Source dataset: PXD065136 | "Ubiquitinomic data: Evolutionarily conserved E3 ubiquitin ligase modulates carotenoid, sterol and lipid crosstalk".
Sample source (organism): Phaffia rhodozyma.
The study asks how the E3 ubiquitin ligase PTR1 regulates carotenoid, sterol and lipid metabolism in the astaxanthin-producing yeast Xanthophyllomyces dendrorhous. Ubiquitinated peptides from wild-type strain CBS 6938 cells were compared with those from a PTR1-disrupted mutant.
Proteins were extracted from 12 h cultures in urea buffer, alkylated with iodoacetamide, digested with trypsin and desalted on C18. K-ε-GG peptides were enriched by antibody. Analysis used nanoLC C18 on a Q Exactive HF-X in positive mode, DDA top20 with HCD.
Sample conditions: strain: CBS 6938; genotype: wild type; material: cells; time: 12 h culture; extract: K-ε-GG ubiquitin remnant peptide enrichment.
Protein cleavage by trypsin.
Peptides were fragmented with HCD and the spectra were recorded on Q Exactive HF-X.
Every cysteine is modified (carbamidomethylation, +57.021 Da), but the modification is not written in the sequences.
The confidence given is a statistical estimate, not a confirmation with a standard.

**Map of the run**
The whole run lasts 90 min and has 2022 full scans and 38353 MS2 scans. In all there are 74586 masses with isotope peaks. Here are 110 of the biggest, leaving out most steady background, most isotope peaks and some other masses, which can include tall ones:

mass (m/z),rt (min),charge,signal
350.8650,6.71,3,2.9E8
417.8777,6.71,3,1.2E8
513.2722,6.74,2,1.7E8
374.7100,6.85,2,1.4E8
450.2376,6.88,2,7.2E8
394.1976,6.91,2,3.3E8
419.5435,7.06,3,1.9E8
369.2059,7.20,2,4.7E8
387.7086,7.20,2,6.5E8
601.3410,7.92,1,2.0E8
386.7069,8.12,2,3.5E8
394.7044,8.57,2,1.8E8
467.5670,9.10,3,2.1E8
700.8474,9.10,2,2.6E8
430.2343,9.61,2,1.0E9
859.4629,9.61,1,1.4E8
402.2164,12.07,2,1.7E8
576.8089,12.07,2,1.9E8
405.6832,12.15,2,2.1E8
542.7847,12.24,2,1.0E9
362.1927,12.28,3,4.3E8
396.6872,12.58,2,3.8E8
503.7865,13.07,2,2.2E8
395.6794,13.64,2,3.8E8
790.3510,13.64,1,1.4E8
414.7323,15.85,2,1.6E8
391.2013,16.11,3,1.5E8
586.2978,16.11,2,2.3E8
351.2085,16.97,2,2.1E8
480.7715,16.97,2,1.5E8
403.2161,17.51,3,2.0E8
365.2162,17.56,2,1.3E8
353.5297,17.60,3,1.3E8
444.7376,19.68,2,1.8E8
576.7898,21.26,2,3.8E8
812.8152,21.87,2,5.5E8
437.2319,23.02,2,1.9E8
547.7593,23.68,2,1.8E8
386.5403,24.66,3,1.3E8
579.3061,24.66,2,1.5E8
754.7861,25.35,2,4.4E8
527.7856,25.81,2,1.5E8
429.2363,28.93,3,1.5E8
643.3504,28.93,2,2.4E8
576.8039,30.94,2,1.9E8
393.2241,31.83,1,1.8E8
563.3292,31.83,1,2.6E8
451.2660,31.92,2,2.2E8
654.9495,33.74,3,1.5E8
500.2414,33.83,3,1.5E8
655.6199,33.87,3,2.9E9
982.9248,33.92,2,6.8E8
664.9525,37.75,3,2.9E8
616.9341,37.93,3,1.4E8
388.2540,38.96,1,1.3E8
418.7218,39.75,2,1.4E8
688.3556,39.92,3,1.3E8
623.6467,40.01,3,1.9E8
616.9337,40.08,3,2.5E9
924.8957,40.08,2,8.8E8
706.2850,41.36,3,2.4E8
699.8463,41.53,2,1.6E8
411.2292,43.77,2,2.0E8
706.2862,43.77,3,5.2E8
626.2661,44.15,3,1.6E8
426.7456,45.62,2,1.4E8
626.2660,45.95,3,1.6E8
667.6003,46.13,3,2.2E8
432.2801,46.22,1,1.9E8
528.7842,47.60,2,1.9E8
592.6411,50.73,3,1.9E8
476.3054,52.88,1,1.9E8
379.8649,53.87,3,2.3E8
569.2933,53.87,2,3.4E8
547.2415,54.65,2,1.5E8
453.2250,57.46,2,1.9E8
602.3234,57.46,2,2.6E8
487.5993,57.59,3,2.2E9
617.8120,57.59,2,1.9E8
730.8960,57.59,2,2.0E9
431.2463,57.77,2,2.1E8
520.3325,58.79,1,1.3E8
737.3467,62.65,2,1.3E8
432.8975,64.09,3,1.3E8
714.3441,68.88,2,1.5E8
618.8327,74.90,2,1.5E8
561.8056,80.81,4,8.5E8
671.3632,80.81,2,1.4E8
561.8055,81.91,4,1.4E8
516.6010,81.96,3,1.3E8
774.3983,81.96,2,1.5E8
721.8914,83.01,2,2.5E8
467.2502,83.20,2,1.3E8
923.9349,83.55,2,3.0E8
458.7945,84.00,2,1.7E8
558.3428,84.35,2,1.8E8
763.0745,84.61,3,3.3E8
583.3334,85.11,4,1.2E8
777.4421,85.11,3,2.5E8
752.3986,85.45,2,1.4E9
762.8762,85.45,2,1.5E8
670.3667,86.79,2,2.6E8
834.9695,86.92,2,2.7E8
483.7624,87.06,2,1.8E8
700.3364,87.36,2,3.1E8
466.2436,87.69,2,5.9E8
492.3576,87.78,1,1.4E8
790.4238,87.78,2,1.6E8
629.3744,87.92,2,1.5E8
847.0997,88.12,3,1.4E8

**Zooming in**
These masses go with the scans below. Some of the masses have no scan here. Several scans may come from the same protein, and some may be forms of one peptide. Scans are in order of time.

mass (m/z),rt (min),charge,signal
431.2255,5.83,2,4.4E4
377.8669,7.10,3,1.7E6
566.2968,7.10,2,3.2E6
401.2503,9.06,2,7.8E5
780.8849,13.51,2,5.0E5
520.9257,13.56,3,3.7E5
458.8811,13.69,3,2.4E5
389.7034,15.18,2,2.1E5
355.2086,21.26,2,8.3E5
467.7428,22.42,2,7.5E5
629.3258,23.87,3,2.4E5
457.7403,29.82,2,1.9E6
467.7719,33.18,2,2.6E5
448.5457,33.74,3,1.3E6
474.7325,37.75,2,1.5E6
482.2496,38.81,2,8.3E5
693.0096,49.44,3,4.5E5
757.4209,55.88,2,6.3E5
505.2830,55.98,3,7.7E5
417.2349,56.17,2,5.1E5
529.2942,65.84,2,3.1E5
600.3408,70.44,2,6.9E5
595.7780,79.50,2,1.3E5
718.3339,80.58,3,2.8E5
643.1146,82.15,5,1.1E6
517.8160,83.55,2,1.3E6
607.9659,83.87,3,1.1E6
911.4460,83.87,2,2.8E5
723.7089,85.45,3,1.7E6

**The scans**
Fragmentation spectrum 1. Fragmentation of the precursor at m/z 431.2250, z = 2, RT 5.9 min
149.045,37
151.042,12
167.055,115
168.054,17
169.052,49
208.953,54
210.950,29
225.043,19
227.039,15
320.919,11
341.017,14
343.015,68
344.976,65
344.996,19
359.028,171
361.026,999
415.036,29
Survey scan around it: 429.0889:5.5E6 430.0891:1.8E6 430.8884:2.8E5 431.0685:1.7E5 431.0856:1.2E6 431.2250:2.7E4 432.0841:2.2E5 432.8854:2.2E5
Call: SGGAVSAQGK, tentative, 45%
Source protein: riboflavin kinase (A0A0F7SJA8, Phaffia rhodozyma), if the peptide is right
Fragment matches: none made

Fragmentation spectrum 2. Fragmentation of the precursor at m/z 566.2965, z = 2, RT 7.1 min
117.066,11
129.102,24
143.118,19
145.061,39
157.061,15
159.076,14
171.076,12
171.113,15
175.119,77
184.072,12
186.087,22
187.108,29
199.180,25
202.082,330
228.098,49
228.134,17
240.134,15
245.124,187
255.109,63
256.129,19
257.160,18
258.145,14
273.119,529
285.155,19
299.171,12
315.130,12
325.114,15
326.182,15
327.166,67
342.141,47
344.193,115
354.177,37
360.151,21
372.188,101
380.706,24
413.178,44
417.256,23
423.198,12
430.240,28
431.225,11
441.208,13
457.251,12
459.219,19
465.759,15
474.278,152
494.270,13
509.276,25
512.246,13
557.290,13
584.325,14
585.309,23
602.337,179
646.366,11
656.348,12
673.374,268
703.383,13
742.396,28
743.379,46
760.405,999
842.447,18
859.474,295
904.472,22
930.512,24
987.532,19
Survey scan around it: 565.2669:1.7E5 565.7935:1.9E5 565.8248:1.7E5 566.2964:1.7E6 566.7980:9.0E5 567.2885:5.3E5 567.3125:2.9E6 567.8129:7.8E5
Call: SGGAVSAQGK(+114.04)R, firm, 99%
Source protein: riboflavin kinase (A0A0F7SJA8, Phaffia rhodozyma)
Fragment matches: 760.41 y6, 273.12 b4, 202.08 b3, 859.47 y7, 673.37 y5, 245.12 a4, 602.34 y4, 474.28 y3, 344.19 a5, 372.19 b5, 175.12 y1, 255.11 b4-H2O, 743.38 y6-NH3, 145.06 b2, 354.18 b5-H2O, 187.11 internal-VS, 430.24 y7++, 742.40 y6-H2O, 930.51 y8, 380.71 y6++, 585.31 y4-NH3, 417.26 y2, 186.09 internal-QG, 987.53 y9, 459.22 b6, 143.12 internal-AV-CO, 285.16 internal-GGAV, 842.45 y7-NH3, 228.13 internal-GAV, 240.13 internal-AVS-H2O, 171.11 internal-AV, 465.76 y8++, 159.08 internal-SA, 258.15 internal-AVS, 584.33 y4-H2O, 557.29 prec-H2O++, 494.27 y9++, 441.21 b6-H2O, 512.25 b7-H2O, 184.07 b3-H2O, 656.35 y5-NH3, 457.25 y3-NH3, 117.07 a2, 431.23 a6

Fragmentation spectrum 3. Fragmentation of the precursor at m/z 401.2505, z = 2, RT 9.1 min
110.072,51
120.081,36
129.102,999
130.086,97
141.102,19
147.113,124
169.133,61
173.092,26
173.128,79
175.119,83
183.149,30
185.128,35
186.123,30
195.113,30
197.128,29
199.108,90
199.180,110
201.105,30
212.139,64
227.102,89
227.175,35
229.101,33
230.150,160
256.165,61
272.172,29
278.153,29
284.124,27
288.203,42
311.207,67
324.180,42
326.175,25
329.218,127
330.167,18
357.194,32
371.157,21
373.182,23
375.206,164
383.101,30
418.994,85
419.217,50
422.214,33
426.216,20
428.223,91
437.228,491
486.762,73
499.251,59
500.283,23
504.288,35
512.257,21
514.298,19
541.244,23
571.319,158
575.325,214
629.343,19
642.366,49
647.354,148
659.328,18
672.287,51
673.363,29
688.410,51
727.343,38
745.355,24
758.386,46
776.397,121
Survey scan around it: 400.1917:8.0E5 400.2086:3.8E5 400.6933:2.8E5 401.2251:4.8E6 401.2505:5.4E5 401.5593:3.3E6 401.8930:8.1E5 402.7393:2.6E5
Call: unassigned

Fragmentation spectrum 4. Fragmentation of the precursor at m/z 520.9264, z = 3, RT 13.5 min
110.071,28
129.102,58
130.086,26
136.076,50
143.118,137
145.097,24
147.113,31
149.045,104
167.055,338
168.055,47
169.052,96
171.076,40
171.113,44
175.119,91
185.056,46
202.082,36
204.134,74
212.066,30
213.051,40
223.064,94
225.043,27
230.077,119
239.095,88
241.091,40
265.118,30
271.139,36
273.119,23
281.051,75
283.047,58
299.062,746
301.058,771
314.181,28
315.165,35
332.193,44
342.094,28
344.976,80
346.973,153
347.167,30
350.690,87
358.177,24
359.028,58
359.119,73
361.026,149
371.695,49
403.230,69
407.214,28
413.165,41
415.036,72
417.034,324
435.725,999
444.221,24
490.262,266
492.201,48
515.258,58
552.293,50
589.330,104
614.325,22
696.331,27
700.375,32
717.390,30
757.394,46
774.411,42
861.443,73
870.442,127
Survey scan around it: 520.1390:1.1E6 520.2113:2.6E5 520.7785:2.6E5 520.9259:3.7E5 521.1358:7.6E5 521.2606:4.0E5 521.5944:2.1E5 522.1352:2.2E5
Call: DNEVK(+114.04)SGGAVSAQGK, firm, 99%
Source protein: riboflavin kinase (A0A0F7SJA8, Phaffia rhodozyma)
Fragment matches: 490.26 y5, 230.08 b2, 589.33 y6, 204.13 y2, 359.12 b3, 861.44 y10, 403.23 y4, 129.10 y1-H2O, 552.29 y11++, 332.19 y3, 774.41 y9, 213.05 b2-NH3, 202.08 a2, 315.17 y3-NH3, 147.11 y1, 717.39 y8, 212.07 b2-H2O, 314.18 y3-H2O, 342.09 b3-NH3, 130.09 y1-NH3, 444.22 internal-K(+114.04)SGG, 273.12 internal-SGGA

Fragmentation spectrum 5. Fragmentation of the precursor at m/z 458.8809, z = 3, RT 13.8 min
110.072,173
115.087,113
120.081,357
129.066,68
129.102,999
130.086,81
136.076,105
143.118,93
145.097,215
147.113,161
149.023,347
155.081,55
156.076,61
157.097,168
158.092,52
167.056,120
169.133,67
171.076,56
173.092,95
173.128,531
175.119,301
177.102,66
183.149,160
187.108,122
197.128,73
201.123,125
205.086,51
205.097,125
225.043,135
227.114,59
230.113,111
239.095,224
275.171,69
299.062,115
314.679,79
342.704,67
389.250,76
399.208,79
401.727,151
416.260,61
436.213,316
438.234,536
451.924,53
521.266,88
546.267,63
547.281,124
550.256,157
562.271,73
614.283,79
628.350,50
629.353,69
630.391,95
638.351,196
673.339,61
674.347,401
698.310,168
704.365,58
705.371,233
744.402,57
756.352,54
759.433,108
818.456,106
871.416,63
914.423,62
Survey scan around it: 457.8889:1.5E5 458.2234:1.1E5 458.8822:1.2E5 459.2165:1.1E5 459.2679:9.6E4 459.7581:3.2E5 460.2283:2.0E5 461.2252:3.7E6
Call: FGAGGAGTGHYHSR, firm, 99%
Source protein: -domain-containing protein (A0A0F7SVY1, Phaffia rhodozyma)
Fragment matches: 120.08 imm(F), 175.12 y1, 110.07 imm(H), 550.26 y11++, 205.10 b2, 136.08 imm(Y), 399.21 y3, 614.28 y13++, 562.27 y4, 177.10 a2, 914.42 y8, 756.35 y6, 158.09 y1-NH3

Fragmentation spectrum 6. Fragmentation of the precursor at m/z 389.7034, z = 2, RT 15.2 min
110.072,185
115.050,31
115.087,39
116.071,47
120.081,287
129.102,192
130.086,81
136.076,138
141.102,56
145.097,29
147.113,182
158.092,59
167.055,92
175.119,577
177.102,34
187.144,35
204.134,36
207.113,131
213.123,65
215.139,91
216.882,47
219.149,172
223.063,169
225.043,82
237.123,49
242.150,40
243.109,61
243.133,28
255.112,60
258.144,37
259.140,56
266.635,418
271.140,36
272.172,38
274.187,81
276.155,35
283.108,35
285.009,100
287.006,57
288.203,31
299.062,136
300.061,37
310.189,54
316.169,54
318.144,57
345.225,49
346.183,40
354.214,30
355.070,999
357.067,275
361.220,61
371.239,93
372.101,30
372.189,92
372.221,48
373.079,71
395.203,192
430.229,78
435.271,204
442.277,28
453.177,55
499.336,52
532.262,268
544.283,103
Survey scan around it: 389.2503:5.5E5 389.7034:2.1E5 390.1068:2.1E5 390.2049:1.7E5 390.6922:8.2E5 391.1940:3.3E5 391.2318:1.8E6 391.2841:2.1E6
Call: unassigned

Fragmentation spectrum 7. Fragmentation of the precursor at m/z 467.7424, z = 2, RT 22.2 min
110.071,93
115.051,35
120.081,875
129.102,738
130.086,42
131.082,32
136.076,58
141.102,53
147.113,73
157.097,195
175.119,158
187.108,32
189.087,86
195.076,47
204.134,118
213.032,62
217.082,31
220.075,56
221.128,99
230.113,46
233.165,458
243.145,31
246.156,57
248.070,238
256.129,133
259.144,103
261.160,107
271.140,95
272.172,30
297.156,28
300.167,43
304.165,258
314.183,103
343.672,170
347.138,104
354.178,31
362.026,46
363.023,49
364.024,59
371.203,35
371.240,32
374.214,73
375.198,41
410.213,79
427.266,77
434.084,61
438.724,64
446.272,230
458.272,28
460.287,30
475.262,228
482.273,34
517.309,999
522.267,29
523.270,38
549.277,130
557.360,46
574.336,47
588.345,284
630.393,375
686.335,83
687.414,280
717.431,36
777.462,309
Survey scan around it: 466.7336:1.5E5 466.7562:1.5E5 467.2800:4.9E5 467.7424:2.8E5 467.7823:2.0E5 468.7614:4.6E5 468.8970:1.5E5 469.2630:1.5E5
Call: SCVITGAAR, firm, 99%
Source protein: D-arabinitol 2-dehydrogenase (A0A0F7SJS2, Phaffia rhodozyma)
Fragment matches: 588.35 y6, 687.41 y7, 248.07 b2, 475.26 y5, 175.12 y1, 347.14 b3, 374.21 y4, 246.16 y2, 220.08 a2, 300.17 y3-NH3

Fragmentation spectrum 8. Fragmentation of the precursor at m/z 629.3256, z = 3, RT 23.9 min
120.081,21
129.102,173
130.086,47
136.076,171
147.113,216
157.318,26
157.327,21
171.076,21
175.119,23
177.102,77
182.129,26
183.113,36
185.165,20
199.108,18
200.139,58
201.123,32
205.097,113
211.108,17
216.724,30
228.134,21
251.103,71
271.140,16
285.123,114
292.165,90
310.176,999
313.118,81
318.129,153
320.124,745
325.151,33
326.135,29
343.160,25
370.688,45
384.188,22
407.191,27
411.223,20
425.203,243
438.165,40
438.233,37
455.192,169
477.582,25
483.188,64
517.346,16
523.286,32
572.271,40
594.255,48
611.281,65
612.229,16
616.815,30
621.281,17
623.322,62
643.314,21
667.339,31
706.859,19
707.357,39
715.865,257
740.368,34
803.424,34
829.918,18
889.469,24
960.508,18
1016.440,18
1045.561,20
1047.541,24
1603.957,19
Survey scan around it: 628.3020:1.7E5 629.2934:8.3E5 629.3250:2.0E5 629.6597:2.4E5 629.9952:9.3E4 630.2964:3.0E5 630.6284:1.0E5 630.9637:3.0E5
Call: QVDIPTGQSANEEK(+114.04)KK, fair, 70%; else QVDIPTGQSANEEKK(+114.04)K, speculative, 30%
The site of the modification is ambiguous.
Source protein: Ste11alpha protein (A0A0F7SRD2, Phaffia rhodozyma)
Fragment matches for the leading candidate: 715.87 y12++, 147.11 y1, 129.10 y1-H2O, 623.32 prec-H2O+++, 200.14 a2, 130.09 y1-NH3, 707.36 y12-NH3++, 438.23 b4-H2O, 325.15 b3-H2O, 667.34 y11++, 616.82 y10++, 326.14 b3-NH3, 343.16 b3, 1047.54 y8, 889.47 y6, 228.13 b2, 706.86 y12-H2O++, 960.51 y7, 829.92 y14++, 211.11 b2-NH3, 517.35 y3

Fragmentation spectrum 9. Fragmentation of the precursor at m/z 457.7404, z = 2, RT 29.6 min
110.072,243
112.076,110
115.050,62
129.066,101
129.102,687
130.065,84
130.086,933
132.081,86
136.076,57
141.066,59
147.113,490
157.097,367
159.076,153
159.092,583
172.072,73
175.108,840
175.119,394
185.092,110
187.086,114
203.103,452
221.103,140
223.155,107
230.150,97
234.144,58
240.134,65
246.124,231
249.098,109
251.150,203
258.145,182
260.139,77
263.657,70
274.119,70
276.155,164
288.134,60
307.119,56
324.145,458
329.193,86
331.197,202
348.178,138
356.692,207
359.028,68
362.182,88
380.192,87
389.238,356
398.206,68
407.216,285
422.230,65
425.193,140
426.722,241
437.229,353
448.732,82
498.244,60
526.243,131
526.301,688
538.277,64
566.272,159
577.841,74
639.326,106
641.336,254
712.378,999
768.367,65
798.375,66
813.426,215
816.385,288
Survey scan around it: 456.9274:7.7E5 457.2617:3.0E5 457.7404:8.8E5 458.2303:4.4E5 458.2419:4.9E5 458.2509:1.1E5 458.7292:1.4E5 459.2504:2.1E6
Call: TTWHIEK, firm, 99%
Source protein: -domain-containing protein (A0A0F7SVY1, Phaffia rhodozyma)
Fragment matches: 712.38 y5, 130.09 y1-NH3, 175.11 a2, 526.30 y4, 129.10 y1-H2O, 159.09 imm(W), 147.11 y1, 324.15 internal-WH, 203.10 b2, 389.24 y3, 437.23 internal-WHI, 407.22 y6++, 110.07 imm(H), 813.43 y6, 356.69 y5++, 251.15 internal-HI, 258.15 y2-H2O, 276.16 y2, 566.27 internal-WHIE, 425.19 internal-TWH, 348.18 y5-NH3++, 526.24 b4, 185.09 b2-H2O, 223.16 internal-HI-CO, 639.33 b5, 362.18 internal-HIE-H2O, 380.19 internal-HIE, 448.73 prec-H2O++, 260.14 internal-TW-CO, 768.37 b6, 538.28 internal-TWHI, 288.13 internal-TW, 498.24 a4

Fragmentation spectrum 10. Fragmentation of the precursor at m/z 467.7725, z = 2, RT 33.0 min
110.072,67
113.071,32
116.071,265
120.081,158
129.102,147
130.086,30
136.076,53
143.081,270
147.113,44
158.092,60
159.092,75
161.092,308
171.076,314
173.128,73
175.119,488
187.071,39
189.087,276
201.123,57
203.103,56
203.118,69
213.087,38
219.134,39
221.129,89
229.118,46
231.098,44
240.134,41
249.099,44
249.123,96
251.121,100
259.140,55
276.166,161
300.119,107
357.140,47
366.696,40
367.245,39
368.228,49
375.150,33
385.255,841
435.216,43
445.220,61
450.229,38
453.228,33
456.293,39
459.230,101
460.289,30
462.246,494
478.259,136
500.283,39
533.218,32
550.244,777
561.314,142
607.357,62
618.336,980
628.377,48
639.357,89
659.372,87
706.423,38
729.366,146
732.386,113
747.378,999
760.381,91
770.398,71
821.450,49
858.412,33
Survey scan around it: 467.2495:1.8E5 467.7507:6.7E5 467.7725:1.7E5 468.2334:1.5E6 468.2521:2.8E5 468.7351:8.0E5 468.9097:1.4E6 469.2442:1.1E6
Call: IDVFK(+114.04)AK, good, 90%
Source protein: G-protein alpha-subunit (A0A0F7SWB8, Phaffia rhodozyma)
Fragment matches: 120.08 imm(F), 129.10 y1-H2O, 607.36 y4, 201.12 a2, 821.45 y6, 229.12 b2, 147.11 y1, 706.42 y5, 460.29 y3, 130.09 y1-NH3
Probable second peptide in the scan: STEGVWTR/2 at m/z 468.23, with 175.12 y1, 189.09 b2, 276.17 y2, 375.15 b4, 462.25 y3, 561.31 y4, 618.34 y5, 747.38 y6

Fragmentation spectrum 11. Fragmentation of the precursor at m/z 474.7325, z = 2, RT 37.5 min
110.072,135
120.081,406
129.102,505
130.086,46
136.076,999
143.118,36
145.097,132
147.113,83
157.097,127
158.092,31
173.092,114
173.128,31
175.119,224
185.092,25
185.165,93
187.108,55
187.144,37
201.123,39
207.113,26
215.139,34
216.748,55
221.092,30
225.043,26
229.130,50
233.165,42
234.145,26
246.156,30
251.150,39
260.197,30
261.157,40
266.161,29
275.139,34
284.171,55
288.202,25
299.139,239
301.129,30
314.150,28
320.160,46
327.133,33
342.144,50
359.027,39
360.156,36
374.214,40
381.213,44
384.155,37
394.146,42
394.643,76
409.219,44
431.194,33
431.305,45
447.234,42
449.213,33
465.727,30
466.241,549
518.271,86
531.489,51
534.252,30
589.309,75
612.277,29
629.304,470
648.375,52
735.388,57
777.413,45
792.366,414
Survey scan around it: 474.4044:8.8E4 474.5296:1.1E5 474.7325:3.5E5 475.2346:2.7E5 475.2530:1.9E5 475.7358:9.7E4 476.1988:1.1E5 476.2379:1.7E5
Call: GVYYGYAR, firm, 98%
Source protein: riboflavin kinase (A0A0F7SJA8, Phaffia rhodozyma)
Fragment matches: 136.08 imm(Y), 466.24 y4, 129.10 a2, 629.30 y5, 792.37 y6, 299.14 internal-YY-CO, 175.12 y1, 157.10 b2, 229.13 y2-NH3, 320.16 b3, 409.22 y3, 384.16 internal-YYG, 327.13 internal-YY, 449.21 y4-NH3, 158.09 y1-NH3, 465.73 prec-H2O++, 246.16 y2, 221.09 internal-YG, 612.28 y5-NH3

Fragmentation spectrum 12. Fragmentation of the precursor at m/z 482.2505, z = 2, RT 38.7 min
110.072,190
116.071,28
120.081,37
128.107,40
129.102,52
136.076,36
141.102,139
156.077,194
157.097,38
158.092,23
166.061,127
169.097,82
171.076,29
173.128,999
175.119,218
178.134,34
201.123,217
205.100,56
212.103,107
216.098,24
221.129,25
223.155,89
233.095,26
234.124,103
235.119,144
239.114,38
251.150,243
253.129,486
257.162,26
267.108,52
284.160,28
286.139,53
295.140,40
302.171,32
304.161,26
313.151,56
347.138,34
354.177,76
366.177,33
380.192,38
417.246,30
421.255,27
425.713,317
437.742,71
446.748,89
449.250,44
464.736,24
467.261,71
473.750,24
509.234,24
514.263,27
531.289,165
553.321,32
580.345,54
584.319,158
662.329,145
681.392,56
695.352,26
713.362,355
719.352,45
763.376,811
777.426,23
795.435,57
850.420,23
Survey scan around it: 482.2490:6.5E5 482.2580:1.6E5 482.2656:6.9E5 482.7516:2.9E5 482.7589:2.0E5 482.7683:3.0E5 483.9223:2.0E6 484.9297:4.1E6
Call: TVTMNLER, firm, 99%
Source protein: -domain-containing protein (A0A0F7SVY1, Phaffia rhodozyma)
Fragment matches: 173.13 a2, 763.38 y6, 175.12 y1, 201.12 b2, 531.29 y4, 662.33 y5, 347.14 internal-TMN, 302.17 b3, 417.25 y3, 284.16 b3-H2O, 514.26 y4-NH3, 304.16 y2, 158.09 y1-NH3

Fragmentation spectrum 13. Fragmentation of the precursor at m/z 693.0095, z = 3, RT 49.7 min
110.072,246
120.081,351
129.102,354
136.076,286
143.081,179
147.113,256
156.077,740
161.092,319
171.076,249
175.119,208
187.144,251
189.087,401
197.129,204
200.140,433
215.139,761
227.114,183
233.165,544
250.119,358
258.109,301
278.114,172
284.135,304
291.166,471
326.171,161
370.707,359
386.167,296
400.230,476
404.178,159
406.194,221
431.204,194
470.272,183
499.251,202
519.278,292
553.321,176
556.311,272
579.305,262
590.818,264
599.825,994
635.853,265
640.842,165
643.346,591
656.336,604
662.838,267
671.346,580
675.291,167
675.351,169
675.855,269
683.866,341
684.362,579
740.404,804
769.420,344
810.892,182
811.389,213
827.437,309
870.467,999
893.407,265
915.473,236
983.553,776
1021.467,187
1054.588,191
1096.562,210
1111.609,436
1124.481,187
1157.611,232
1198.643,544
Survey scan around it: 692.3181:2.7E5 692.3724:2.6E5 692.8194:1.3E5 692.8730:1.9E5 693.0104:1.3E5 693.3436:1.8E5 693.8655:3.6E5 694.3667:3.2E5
Call: NYQK(+114.04)MTLQESPGSVPAGR, good, 90%
Source protein: DNA replication licensing factor MCM2 (A0A0F7SZ24, Phaffia rhodozyma)
Fragment matches: 740.40 y8, 643.35 y7, 400.23 y4, 370.71 y8++, 250.12 a2, 827.44 y9, 136.08 imm(Y), 175.12 y1, 278.11 b2

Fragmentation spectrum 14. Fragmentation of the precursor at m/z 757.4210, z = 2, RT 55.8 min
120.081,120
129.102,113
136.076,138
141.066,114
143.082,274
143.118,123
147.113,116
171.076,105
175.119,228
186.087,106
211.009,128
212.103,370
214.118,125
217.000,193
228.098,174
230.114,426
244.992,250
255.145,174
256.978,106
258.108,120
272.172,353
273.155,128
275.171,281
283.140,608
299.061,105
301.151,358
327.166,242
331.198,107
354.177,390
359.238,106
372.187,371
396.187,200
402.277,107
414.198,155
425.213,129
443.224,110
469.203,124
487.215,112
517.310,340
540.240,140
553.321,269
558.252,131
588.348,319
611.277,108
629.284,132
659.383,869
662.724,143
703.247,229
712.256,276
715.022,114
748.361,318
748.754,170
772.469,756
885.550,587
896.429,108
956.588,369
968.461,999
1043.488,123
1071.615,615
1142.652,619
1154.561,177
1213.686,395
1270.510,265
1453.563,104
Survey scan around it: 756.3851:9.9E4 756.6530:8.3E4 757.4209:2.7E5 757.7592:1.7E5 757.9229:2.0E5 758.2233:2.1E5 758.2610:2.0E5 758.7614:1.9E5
Call: AASAAADALIAAK(+114.04)GAK, firm, 99%
Source protein: riboflavin kinase (A0A0F7SJA8, Phaffia rhodozyma)
Fragment matches: 659.38 y6, 772.47 y7, 1142.65 y11, 1071.62 y10, 283.14 b4-H2O, 885.55 y8, 230.11 b3, 1213.69 y12, 354.18 b5-H2O, 372.19 b5, 212.10 b3-H2O, 956.59 y9, 301.15 b4, 517.31 y4, 588.35 y5, 275.17 y3, 143.08 b2, 540.24 b7-H2O, 629.28 b8, 558.25 b7, 425.21 b6-H2O, 273.16 a4, 214.12 internal-AAA, 258.11 internal-AAD, 147.11 y1, 129.10 y1-H2O, 443.22 b6, 611.28 b8-H2O

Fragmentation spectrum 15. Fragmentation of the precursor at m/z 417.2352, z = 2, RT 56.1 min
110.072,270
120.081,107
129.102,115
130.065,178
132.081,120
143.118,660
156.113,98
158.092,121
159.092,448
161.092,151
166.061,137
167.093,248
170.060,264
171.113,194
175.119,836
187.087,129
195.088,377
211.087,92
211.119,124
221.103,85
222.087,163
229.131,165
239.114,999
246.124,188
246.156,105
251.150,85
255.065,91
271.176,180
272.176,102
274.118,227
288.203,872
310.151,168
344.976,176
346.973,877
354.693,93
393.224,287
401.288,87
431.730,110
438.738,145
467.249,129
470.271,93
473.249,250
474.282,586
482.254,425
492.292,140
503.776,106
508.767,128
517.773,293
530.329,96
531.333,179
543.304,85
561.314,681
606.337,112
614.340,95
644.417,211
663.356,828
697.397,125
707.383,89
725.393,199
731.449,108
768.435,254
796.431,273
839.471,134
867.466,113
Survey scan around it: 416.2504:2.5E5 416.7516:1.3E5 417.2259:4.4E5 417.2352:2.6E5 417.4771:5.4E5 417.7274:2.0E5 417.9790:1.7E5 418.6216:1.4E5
Call: GLGNVFAR, firm, 99%
Source protein: D-arabinitol 2-dehydrogenase (A0A0F7SJS2, Phaffia rhodozyma)
Fragment matches: 175.12 y1, 663.36 y6, 143.12 a2, 474.28 y4-H2O, 393.22 y3, 171.11 b2, 229.13 y2-NH3, 492.29 y4, 158.09 y1-NH3, 606.34 y5, 120.08 imm(F), 246.16 y2

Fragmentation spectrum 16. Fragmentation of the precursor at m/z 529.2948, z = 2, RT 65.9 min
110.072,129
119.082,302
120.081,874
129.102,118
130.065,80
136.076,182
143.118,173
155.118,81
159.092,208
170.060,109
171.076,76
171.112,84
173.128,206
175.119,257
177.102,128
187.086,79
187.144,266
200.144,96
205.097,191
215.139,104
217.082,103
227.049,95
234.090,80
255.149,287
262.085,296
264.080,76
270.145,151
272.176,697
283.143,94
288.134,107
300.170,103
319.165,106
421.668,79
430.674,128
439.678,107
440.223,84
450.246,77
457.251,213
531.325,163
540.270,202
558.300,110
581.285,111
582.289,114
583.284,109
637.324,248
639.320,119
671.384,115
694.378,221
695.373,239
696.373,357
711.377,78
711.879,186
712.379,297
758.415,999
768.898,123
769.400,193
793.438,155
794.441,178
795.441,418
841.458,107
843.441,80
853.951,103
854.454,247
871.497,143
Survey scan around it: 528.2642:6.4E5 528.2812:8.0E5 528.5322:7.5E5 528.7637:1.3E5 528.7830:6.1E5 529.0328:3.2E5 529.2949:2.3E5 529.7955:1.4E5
Call: WISLTPQGR, firm, 99%
Source protein: D-arabinitol 2-dehydrogenase (A0A0F7SJS2, Phaffia rhodozyma)
Fragment matches: 758.42 y7, 272.18 a2, 175.12 y1, 457.25 y4, 159.09 imm(W), 871.50 y8, 671.38 y6, 558.30 y5, 300.17 b2, 440.22 y4-NH3

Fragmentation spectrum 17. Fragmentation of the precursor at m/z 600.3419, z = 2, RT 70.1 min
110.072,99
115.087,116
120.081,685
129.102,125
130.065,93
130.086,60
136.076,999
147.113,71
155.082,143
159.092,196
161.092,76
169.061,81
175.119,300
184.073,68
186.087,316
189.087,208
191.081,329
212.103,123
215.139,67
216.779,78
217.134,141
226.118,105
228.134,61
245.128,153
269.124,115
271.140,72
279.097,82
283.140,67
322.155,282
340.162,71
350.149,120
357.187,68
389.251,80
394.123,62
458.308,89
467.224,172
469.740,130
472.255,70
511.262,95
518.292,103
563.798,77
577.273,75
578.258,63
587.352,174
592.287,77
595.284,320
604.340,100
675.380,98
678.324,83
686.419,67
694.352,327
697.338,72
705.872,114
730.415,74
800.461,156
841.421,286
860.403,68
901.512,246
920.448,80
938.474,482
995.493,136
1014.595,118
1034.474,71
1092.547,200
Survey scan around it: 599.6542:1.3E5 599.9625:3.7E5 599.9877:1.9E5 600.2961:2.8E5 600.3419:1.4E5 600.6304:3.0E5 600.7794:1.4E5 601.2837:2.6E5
Call: GQLTNVEGIIR, firm, 99%
Source protein: riboflavin kinase (A0A0F7SJA8, Phaffia rhodozyma)
Fragment matches: 186.09 b2, 175.12 y1, 901.51 y8, 587.35 y5, 800.46 y7, 1014.60 y9, 458.31 y4, 169.06 b2-NH3, 686.42 y6

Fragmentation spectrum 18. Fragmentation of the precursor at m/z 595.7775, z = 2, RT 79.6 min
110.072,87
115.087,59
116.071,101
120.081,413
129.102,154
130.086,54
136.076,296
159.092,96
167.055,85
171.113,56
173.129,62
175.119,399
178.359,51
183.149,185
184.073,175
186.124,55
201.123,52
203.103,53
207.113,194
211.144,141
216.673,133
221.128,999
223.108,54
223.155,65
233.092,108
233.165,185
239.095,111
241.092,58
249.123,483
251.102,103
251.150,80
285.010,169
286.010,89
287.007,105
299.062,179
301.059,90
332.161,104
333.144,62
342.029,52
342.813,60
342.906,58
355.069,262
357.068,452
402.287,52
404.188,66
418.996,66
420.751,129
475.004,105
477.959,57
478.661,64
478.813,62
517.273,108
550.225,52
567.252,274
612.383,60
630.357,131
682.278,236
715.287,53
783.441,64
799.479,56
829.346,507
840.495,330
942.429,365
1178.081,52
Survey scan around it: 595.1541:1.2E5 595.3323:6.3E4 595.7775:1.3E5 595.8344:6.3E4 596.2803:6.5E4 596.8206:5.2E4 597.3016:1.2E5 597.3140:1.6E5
Call: TFIFDYNDR, firm, 99%
Source protein: Ste11alpha protein (A0A0F7SRD2, Phaffia rhodozyma)
Fragment matches: 221.13 a2, 829.35 y6, 249.12 b2, 120.08 imm(F), 175.12 y1, 942.43 y7, 136.08 imm(Y), 567.25 y4, 682.28 y5, 404.19 y3, 550.23 y4-NH3

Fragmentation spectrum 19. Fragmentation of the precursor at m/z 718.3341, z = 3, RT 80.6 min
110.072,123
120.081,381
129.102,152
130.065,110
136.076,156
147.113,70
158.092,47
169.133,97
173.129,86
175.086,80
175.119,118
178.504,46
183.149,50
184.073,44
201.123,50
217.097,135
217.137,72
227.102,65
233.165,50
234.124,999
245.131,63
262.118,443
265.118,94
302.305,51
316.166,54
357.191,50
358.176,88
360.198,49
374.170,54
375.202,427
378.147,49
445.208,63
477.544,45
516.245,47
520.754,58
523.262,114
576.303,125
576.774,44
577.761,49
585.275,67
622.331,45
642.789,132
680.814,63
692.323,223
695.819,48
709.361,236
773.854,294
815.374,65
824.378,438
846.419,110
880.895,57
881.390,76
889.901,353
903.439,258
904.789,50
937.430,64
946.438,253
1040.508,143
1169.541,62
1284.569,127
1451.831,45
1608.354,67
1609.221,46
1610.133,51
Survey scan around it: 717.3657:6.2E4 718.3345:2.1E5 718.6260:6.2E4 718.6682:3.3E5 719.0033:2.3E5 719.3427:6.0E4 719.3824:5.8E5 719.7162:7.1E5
Call: NFLMTYVDEHGHSVYGQR, firm, 99%
Source protein: DNA replication licensing factor MCM2 (A0A0F7SZ24, Phaffia rhodozyma)
Fragment matches: 234.12 a2, 262.12 b2, 824.38 y14++, 375.20 b3, 120.08 imm(F), 889.90 y15++, 773.85 y13++, 903.44 y8, 946.44 y16++, 709.36 y6, 692.32 y12++, 136.08 imm(Y), 1040.51 y9, 642.79 y11++, 1284.57 y11, 110.07 imm(H), 175.12 y1, 523.26 y4, 846.42 y7, 265.12 internal-TY, 358.18 b3-NH3, 881.39 y15-NH3++, 217.14 internal-LM-CO, 585.28 y10++, 815.37 y14-H2O++, 937.43 y16-H2O++, 245.13 internal-LM, 1169.54 y10, 520.75 y9++, 880.90 y15-H2O++, 357.19 b3-H2O, 360.20 y3, 158.09 y1-NH3, 622.33 y5

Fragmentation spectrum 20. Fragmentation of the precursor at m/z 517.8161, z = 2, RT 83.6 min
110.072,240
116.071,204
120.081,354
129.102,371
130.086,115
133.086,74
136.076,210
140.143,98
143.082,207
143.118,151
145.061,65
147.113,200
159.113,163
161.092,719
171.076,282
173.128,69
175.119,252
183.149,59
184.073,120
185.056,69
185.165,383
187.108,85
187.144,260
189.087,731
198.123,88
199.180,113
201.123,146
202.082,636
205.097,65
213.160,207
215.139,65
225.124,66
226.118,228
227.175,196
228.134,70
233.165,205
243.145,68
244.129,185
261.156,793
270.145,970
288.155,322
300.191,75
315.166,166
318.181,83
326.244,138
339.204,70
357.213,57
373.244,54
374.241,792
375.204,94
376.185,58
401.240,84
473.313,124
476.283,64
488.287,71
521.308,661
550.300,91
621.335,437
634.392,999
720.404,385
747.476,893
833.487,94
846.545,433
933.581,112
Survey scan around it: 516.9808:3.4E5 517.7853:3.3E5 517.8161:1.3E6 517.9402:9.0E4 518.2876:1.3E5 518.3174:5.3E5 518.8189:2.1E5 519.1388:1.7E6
Call: TSVILFLNK, firm, 99%
Source protein: G-protein alpha-subunit (A0A0F7SWB8, Phaffia rhodozyma)
Fragment matches: 634.39 y5, 270.15 b3-H2O, 747.48 y6, 261.16 y2, 374.24 y3, 189.09 b2, 161.09 a2, 521.31 y4, 846.55 y7, 185.17 internal-VI-CO, 129.10 y1-H2O, 120.08 imm(F), 288.16 b3, 171.08 b2-H2O, 213.16 internal-VI, 147.11 y1, 227.18 internal-IL, 244.13 y2-NH3, 159.11 internal-SV-CO, 326.24 internal-VIL, 473.31 internal-VILF, 130.09 y1-NH3, 199.18 internal-IL-CO, 933.58 y8, 375.20 internal-FLN, 187.11 internal-SV, 401.24 b4, 300.19 internal-SVI, 488.29 internal-LFLN, 228.13 internal-LN, 243.15 y2-H2O, 357.21 y3-NH3, 373.24 a4

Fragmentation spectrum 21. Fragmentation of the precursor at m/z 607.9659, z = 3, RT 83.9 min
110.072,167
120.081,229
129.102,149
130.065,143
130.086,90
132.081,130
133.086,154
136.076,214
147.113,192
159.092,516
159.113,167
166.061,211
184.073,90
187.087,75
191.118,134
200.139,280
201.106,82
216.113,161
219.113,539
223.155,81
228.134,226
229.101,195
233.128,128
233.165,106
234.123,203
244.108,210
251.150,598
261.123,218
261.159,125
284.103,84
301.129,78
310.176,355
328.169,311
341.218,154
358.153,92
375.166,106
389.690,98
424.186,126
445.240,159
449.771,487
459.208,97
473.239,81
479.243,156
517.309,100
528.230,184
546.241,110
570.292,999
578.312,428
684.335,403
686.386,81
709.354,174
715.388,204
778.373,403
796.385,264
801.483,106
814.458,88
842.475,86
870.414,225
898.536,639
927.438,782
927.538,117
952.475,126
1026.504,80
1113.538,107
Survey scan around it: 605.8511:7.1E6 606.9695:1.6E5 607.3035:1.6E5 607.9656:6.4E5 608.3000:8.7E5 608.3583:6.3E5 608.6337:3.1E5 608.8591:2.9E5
Call: IHPMVMSVGWNPYYK, firm, 99%
Source protein: riboflavin kinase (A0A0F7SJA8, Phaffia rhodozyma)
Fragment matches: 570.29 y4, 927.44 y7, 251.15 b2, 159.09 imm(W), 578.31 b5, 684.34 y5, 778.37 b7-H2O, 310.18 y2, 328.17 internal-PMV, 796.39 b7, 870.41 y6, 261.12 internal-PY, 136.08 imm(Y), 244.11 internal-GW, 229.10 internal-PM, 147.11 y1, 709.35 b6, 110.07 imm(H), 216.11 internal-GW-CO, 479.24 b4, 129.10 y1-H2O, 233.13 internal-PY-CO, 424.19 internal-PYY, 952.48 b9, 546.24 internal-PMVMS, 1113.54 y9, 375.17 internal-NPY, 389.69 b7-H2O++, 459.21 internal-PMVM, 358.15 internal-GWN, 130.09 y1-NH3, 201.11 internal-PM-CO, 473.24 y3, 223.16 a2, 1026.50 y8, 301.13 internal-WN

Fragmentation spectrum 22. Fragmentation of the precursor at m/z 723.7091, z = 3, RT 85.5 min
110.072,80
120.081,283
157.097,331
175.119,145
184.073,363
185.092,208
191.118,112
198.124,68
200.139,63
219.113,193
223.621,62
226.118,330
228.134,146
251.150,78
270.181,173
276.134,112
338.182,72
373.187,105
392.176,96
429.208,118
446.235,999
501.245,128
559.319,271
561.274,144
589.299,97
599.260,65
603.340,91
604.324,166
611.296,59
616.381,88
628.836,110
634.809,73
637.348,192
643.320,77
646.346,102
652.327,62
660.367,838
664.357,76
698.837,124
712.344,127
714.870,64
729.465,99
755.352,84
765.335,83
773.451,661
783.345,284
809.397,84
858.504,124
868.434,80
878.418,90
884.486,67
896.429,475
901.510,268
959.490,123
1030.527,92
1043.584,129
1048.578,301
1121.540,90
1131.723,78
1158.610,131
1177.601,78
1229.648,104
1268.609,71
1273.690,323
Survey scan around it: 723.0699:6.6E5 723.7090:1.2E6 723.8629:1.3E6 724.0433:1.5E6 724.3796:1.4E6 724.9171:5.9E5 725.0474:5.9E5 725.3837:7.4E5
Call: SPTCSIHIPQFQLTIPSSR, firm, 99%
Source protein: riboflavin kinase (A0A0F7SJA8, Phaffia rhodozyma)
Fragment matches: 446.24 y4, 660.37 y6, 773.45 y7, 896.43 b8, 157.10 a2, 226.12 internal-PQ, 1273.69 y11, 1048.58 y9, 783.35 b7, 120.08 imm(F), 559.32 y5, 901.51 y8, 185.09 b2, 637.35 y11++, 175.12 y1, 561.27 b10++, 501.25 internal-PQFQ, 698.84 b12++, 429.21 y4-NH3, 276.13 internal-QF, 628.84 y11-NH3++, 373.19 internal-PQF, 392.18 b7++, 1121.54 b10, 878.42 b8-H2O, 755.35 a7, 765.34 b7-H2O, 110.07 imm(H), 868.43 a8, 251.15 internal-IH, 634.81 b11++, 338.18 internal-SIH, 1268.61 b11, 198.12 internal-PQ-CO, 884.49 y8-NH3, 223.62 y4++
Probable second peptide in the scan: FAADGQELTNLLR/2 at m/z 724.38, with 219.11 b2, 616.38 y5, 729.47 y6, 858.50 y7, 1043.58 y9, 1158.61 y10, 1229.65 y11

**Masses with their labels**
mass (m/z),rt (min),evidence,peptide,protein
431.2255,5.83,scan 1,SGGAVSAQGK (only a guess),"riboflavin kinase (A0A0F7SJA8), if the peptide is right"
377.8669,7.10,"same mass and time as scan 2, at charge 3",SGGAVSAQGK(+114.04)R,riboflavin kinase (A0A0F7SJA8)
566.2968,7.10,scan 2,SGGAVSAQGK(+114.04)R,riboflavin kinase (A0A0F7SJA8)
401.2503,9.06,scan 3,no label,-
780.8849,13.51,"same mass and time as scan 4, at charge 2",DNEVK(+114.04)SGGAVSAQGK,riboflavin kinase (A0A0F7SJA8)
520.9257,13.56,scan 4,DNEVK(+114.04)SGGAVSAQGK,riboflavin kinase (A0A0F7SJA8)
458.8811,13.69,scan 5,FGAGGAGTGHYHSR,-domain-containing protein (A0A0F7SVY1)
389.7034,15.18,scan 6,no label,-
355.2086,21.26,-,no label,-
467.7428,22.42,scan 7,SCVITGAAR,D-arabinitol 2-dehydrogenase (A0A0F7SJS2)
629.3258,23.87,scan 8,QVDIPTGQSANEEK(+114.04)KK (site uncertain),Ste11alpha protein (A0A0F7SRD2)
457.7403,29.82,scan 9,TTWHIEK,-domain-containing protein (A0A0F7SVY1)
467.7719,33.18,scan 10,IDVFK(+114.04)AK,G-protein alpha-subunit (A0A0F7SWB8)
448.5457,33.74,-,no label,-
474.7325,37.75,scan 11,GVYYGYAR,riboflavin kinase (A0A0F7SJA8)
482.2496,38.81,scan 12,TVTMNLER,-domain-containing protein (A0A0F7SVY1)
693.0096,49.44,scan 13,NYQK(+114.04)MTLQESPGSVPAGR,DNA replication licensing factor MCM2 (A0A0F7SZ24)
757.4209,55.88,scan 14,AASAAADALIAAK(+114.04)GAK,riboflavin kinase (A0A0F7SJA8)
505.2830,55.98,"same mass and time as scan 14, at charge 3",AASAAADALIAAK(+114.04)GAK,riboflavin kinase (A0A0F7SJA8)
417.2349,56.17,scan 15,GLGNVFAR,D-arabinitol 2-dehydrogenase (A0A0F7SJS2)
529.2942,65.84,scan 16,WISLTPQGR,D-arabinitol 2-dehydrogenase (A0A0F7SJS2)
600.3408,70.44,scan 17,GQLTNVEGIIR,riboflavin kinase (A0A0F7SJA8)
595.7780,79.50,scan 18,TFIFDYNDR,Ste11alpha protein (A0A0F7SRD2)
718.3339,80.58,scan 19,NFLMTYVDEHGHSVYGQR,DNA replication licensing factor MCM2 (A0A0F7SZ24)
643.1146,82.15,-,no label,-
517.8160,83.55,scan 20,TSVILFLNK,G-protein alpha-subunit (A0A0F7SWB8)
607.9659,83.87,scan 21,IHPMVMSVGWNPYYK,riboflavin kinase (A0A0F7SJA8)
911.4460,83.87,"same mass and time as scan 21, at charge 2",IHPMVMSVGWNPYYK,riboflavin kinase (A0A0F7SJA8)
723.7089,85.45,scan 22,SPTCSIHIPQFQLTIPSSR,riboflavin kinase (A0A0F7SJA8)

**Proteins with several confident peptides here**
- Scans 2, 4, 11, 14, 17, 21 and 22: 7 peptides of riboflavin kinase (A0A0F7SJA8, Phaffia rhodozyma). These scans cover residues 78-85, 113-127, 381-410, 621-636 and 796-811 of its 816 residues. Scan 1 may belong here too.
- Scans 5, 9 and 12: 3 peptides of -domain-containing protein (A0A0F7SVY1, Phaffia rhodozyma). These scans cover residues 2-15, 44-51 and 130-136 of its 358 residues.
- Scans 7, 15 and 16: 3 peptides of D-arabinitol 2-dehydrogenase (A0A0F7SJS2, Phaffia rhodozyma). These scans cover residues 111-127 and 324-332 of its 368 residues.
- Scans 8 and 18: 2 peptides of Ste11alpha protein (A0A0F7SRD2, Phaffia rhodozyma). These scans cover residues 907-922 and 1094-1102 of its 1119 residues.
- Scans 10 and 20: 2 peptides of G-protein alpha-subunit (A0A0F7SWB8, Phaffia rhodozyma). These scans cover residues 20-35 of its 110 residues.
- Scans 13 and 19: 2 peptides of DNA replication licensing factor MCM2 (A0A0F7SZ24, Phaffia rhodozyma). These scans cover residues 250-267 and 421-438 of its 956 residues.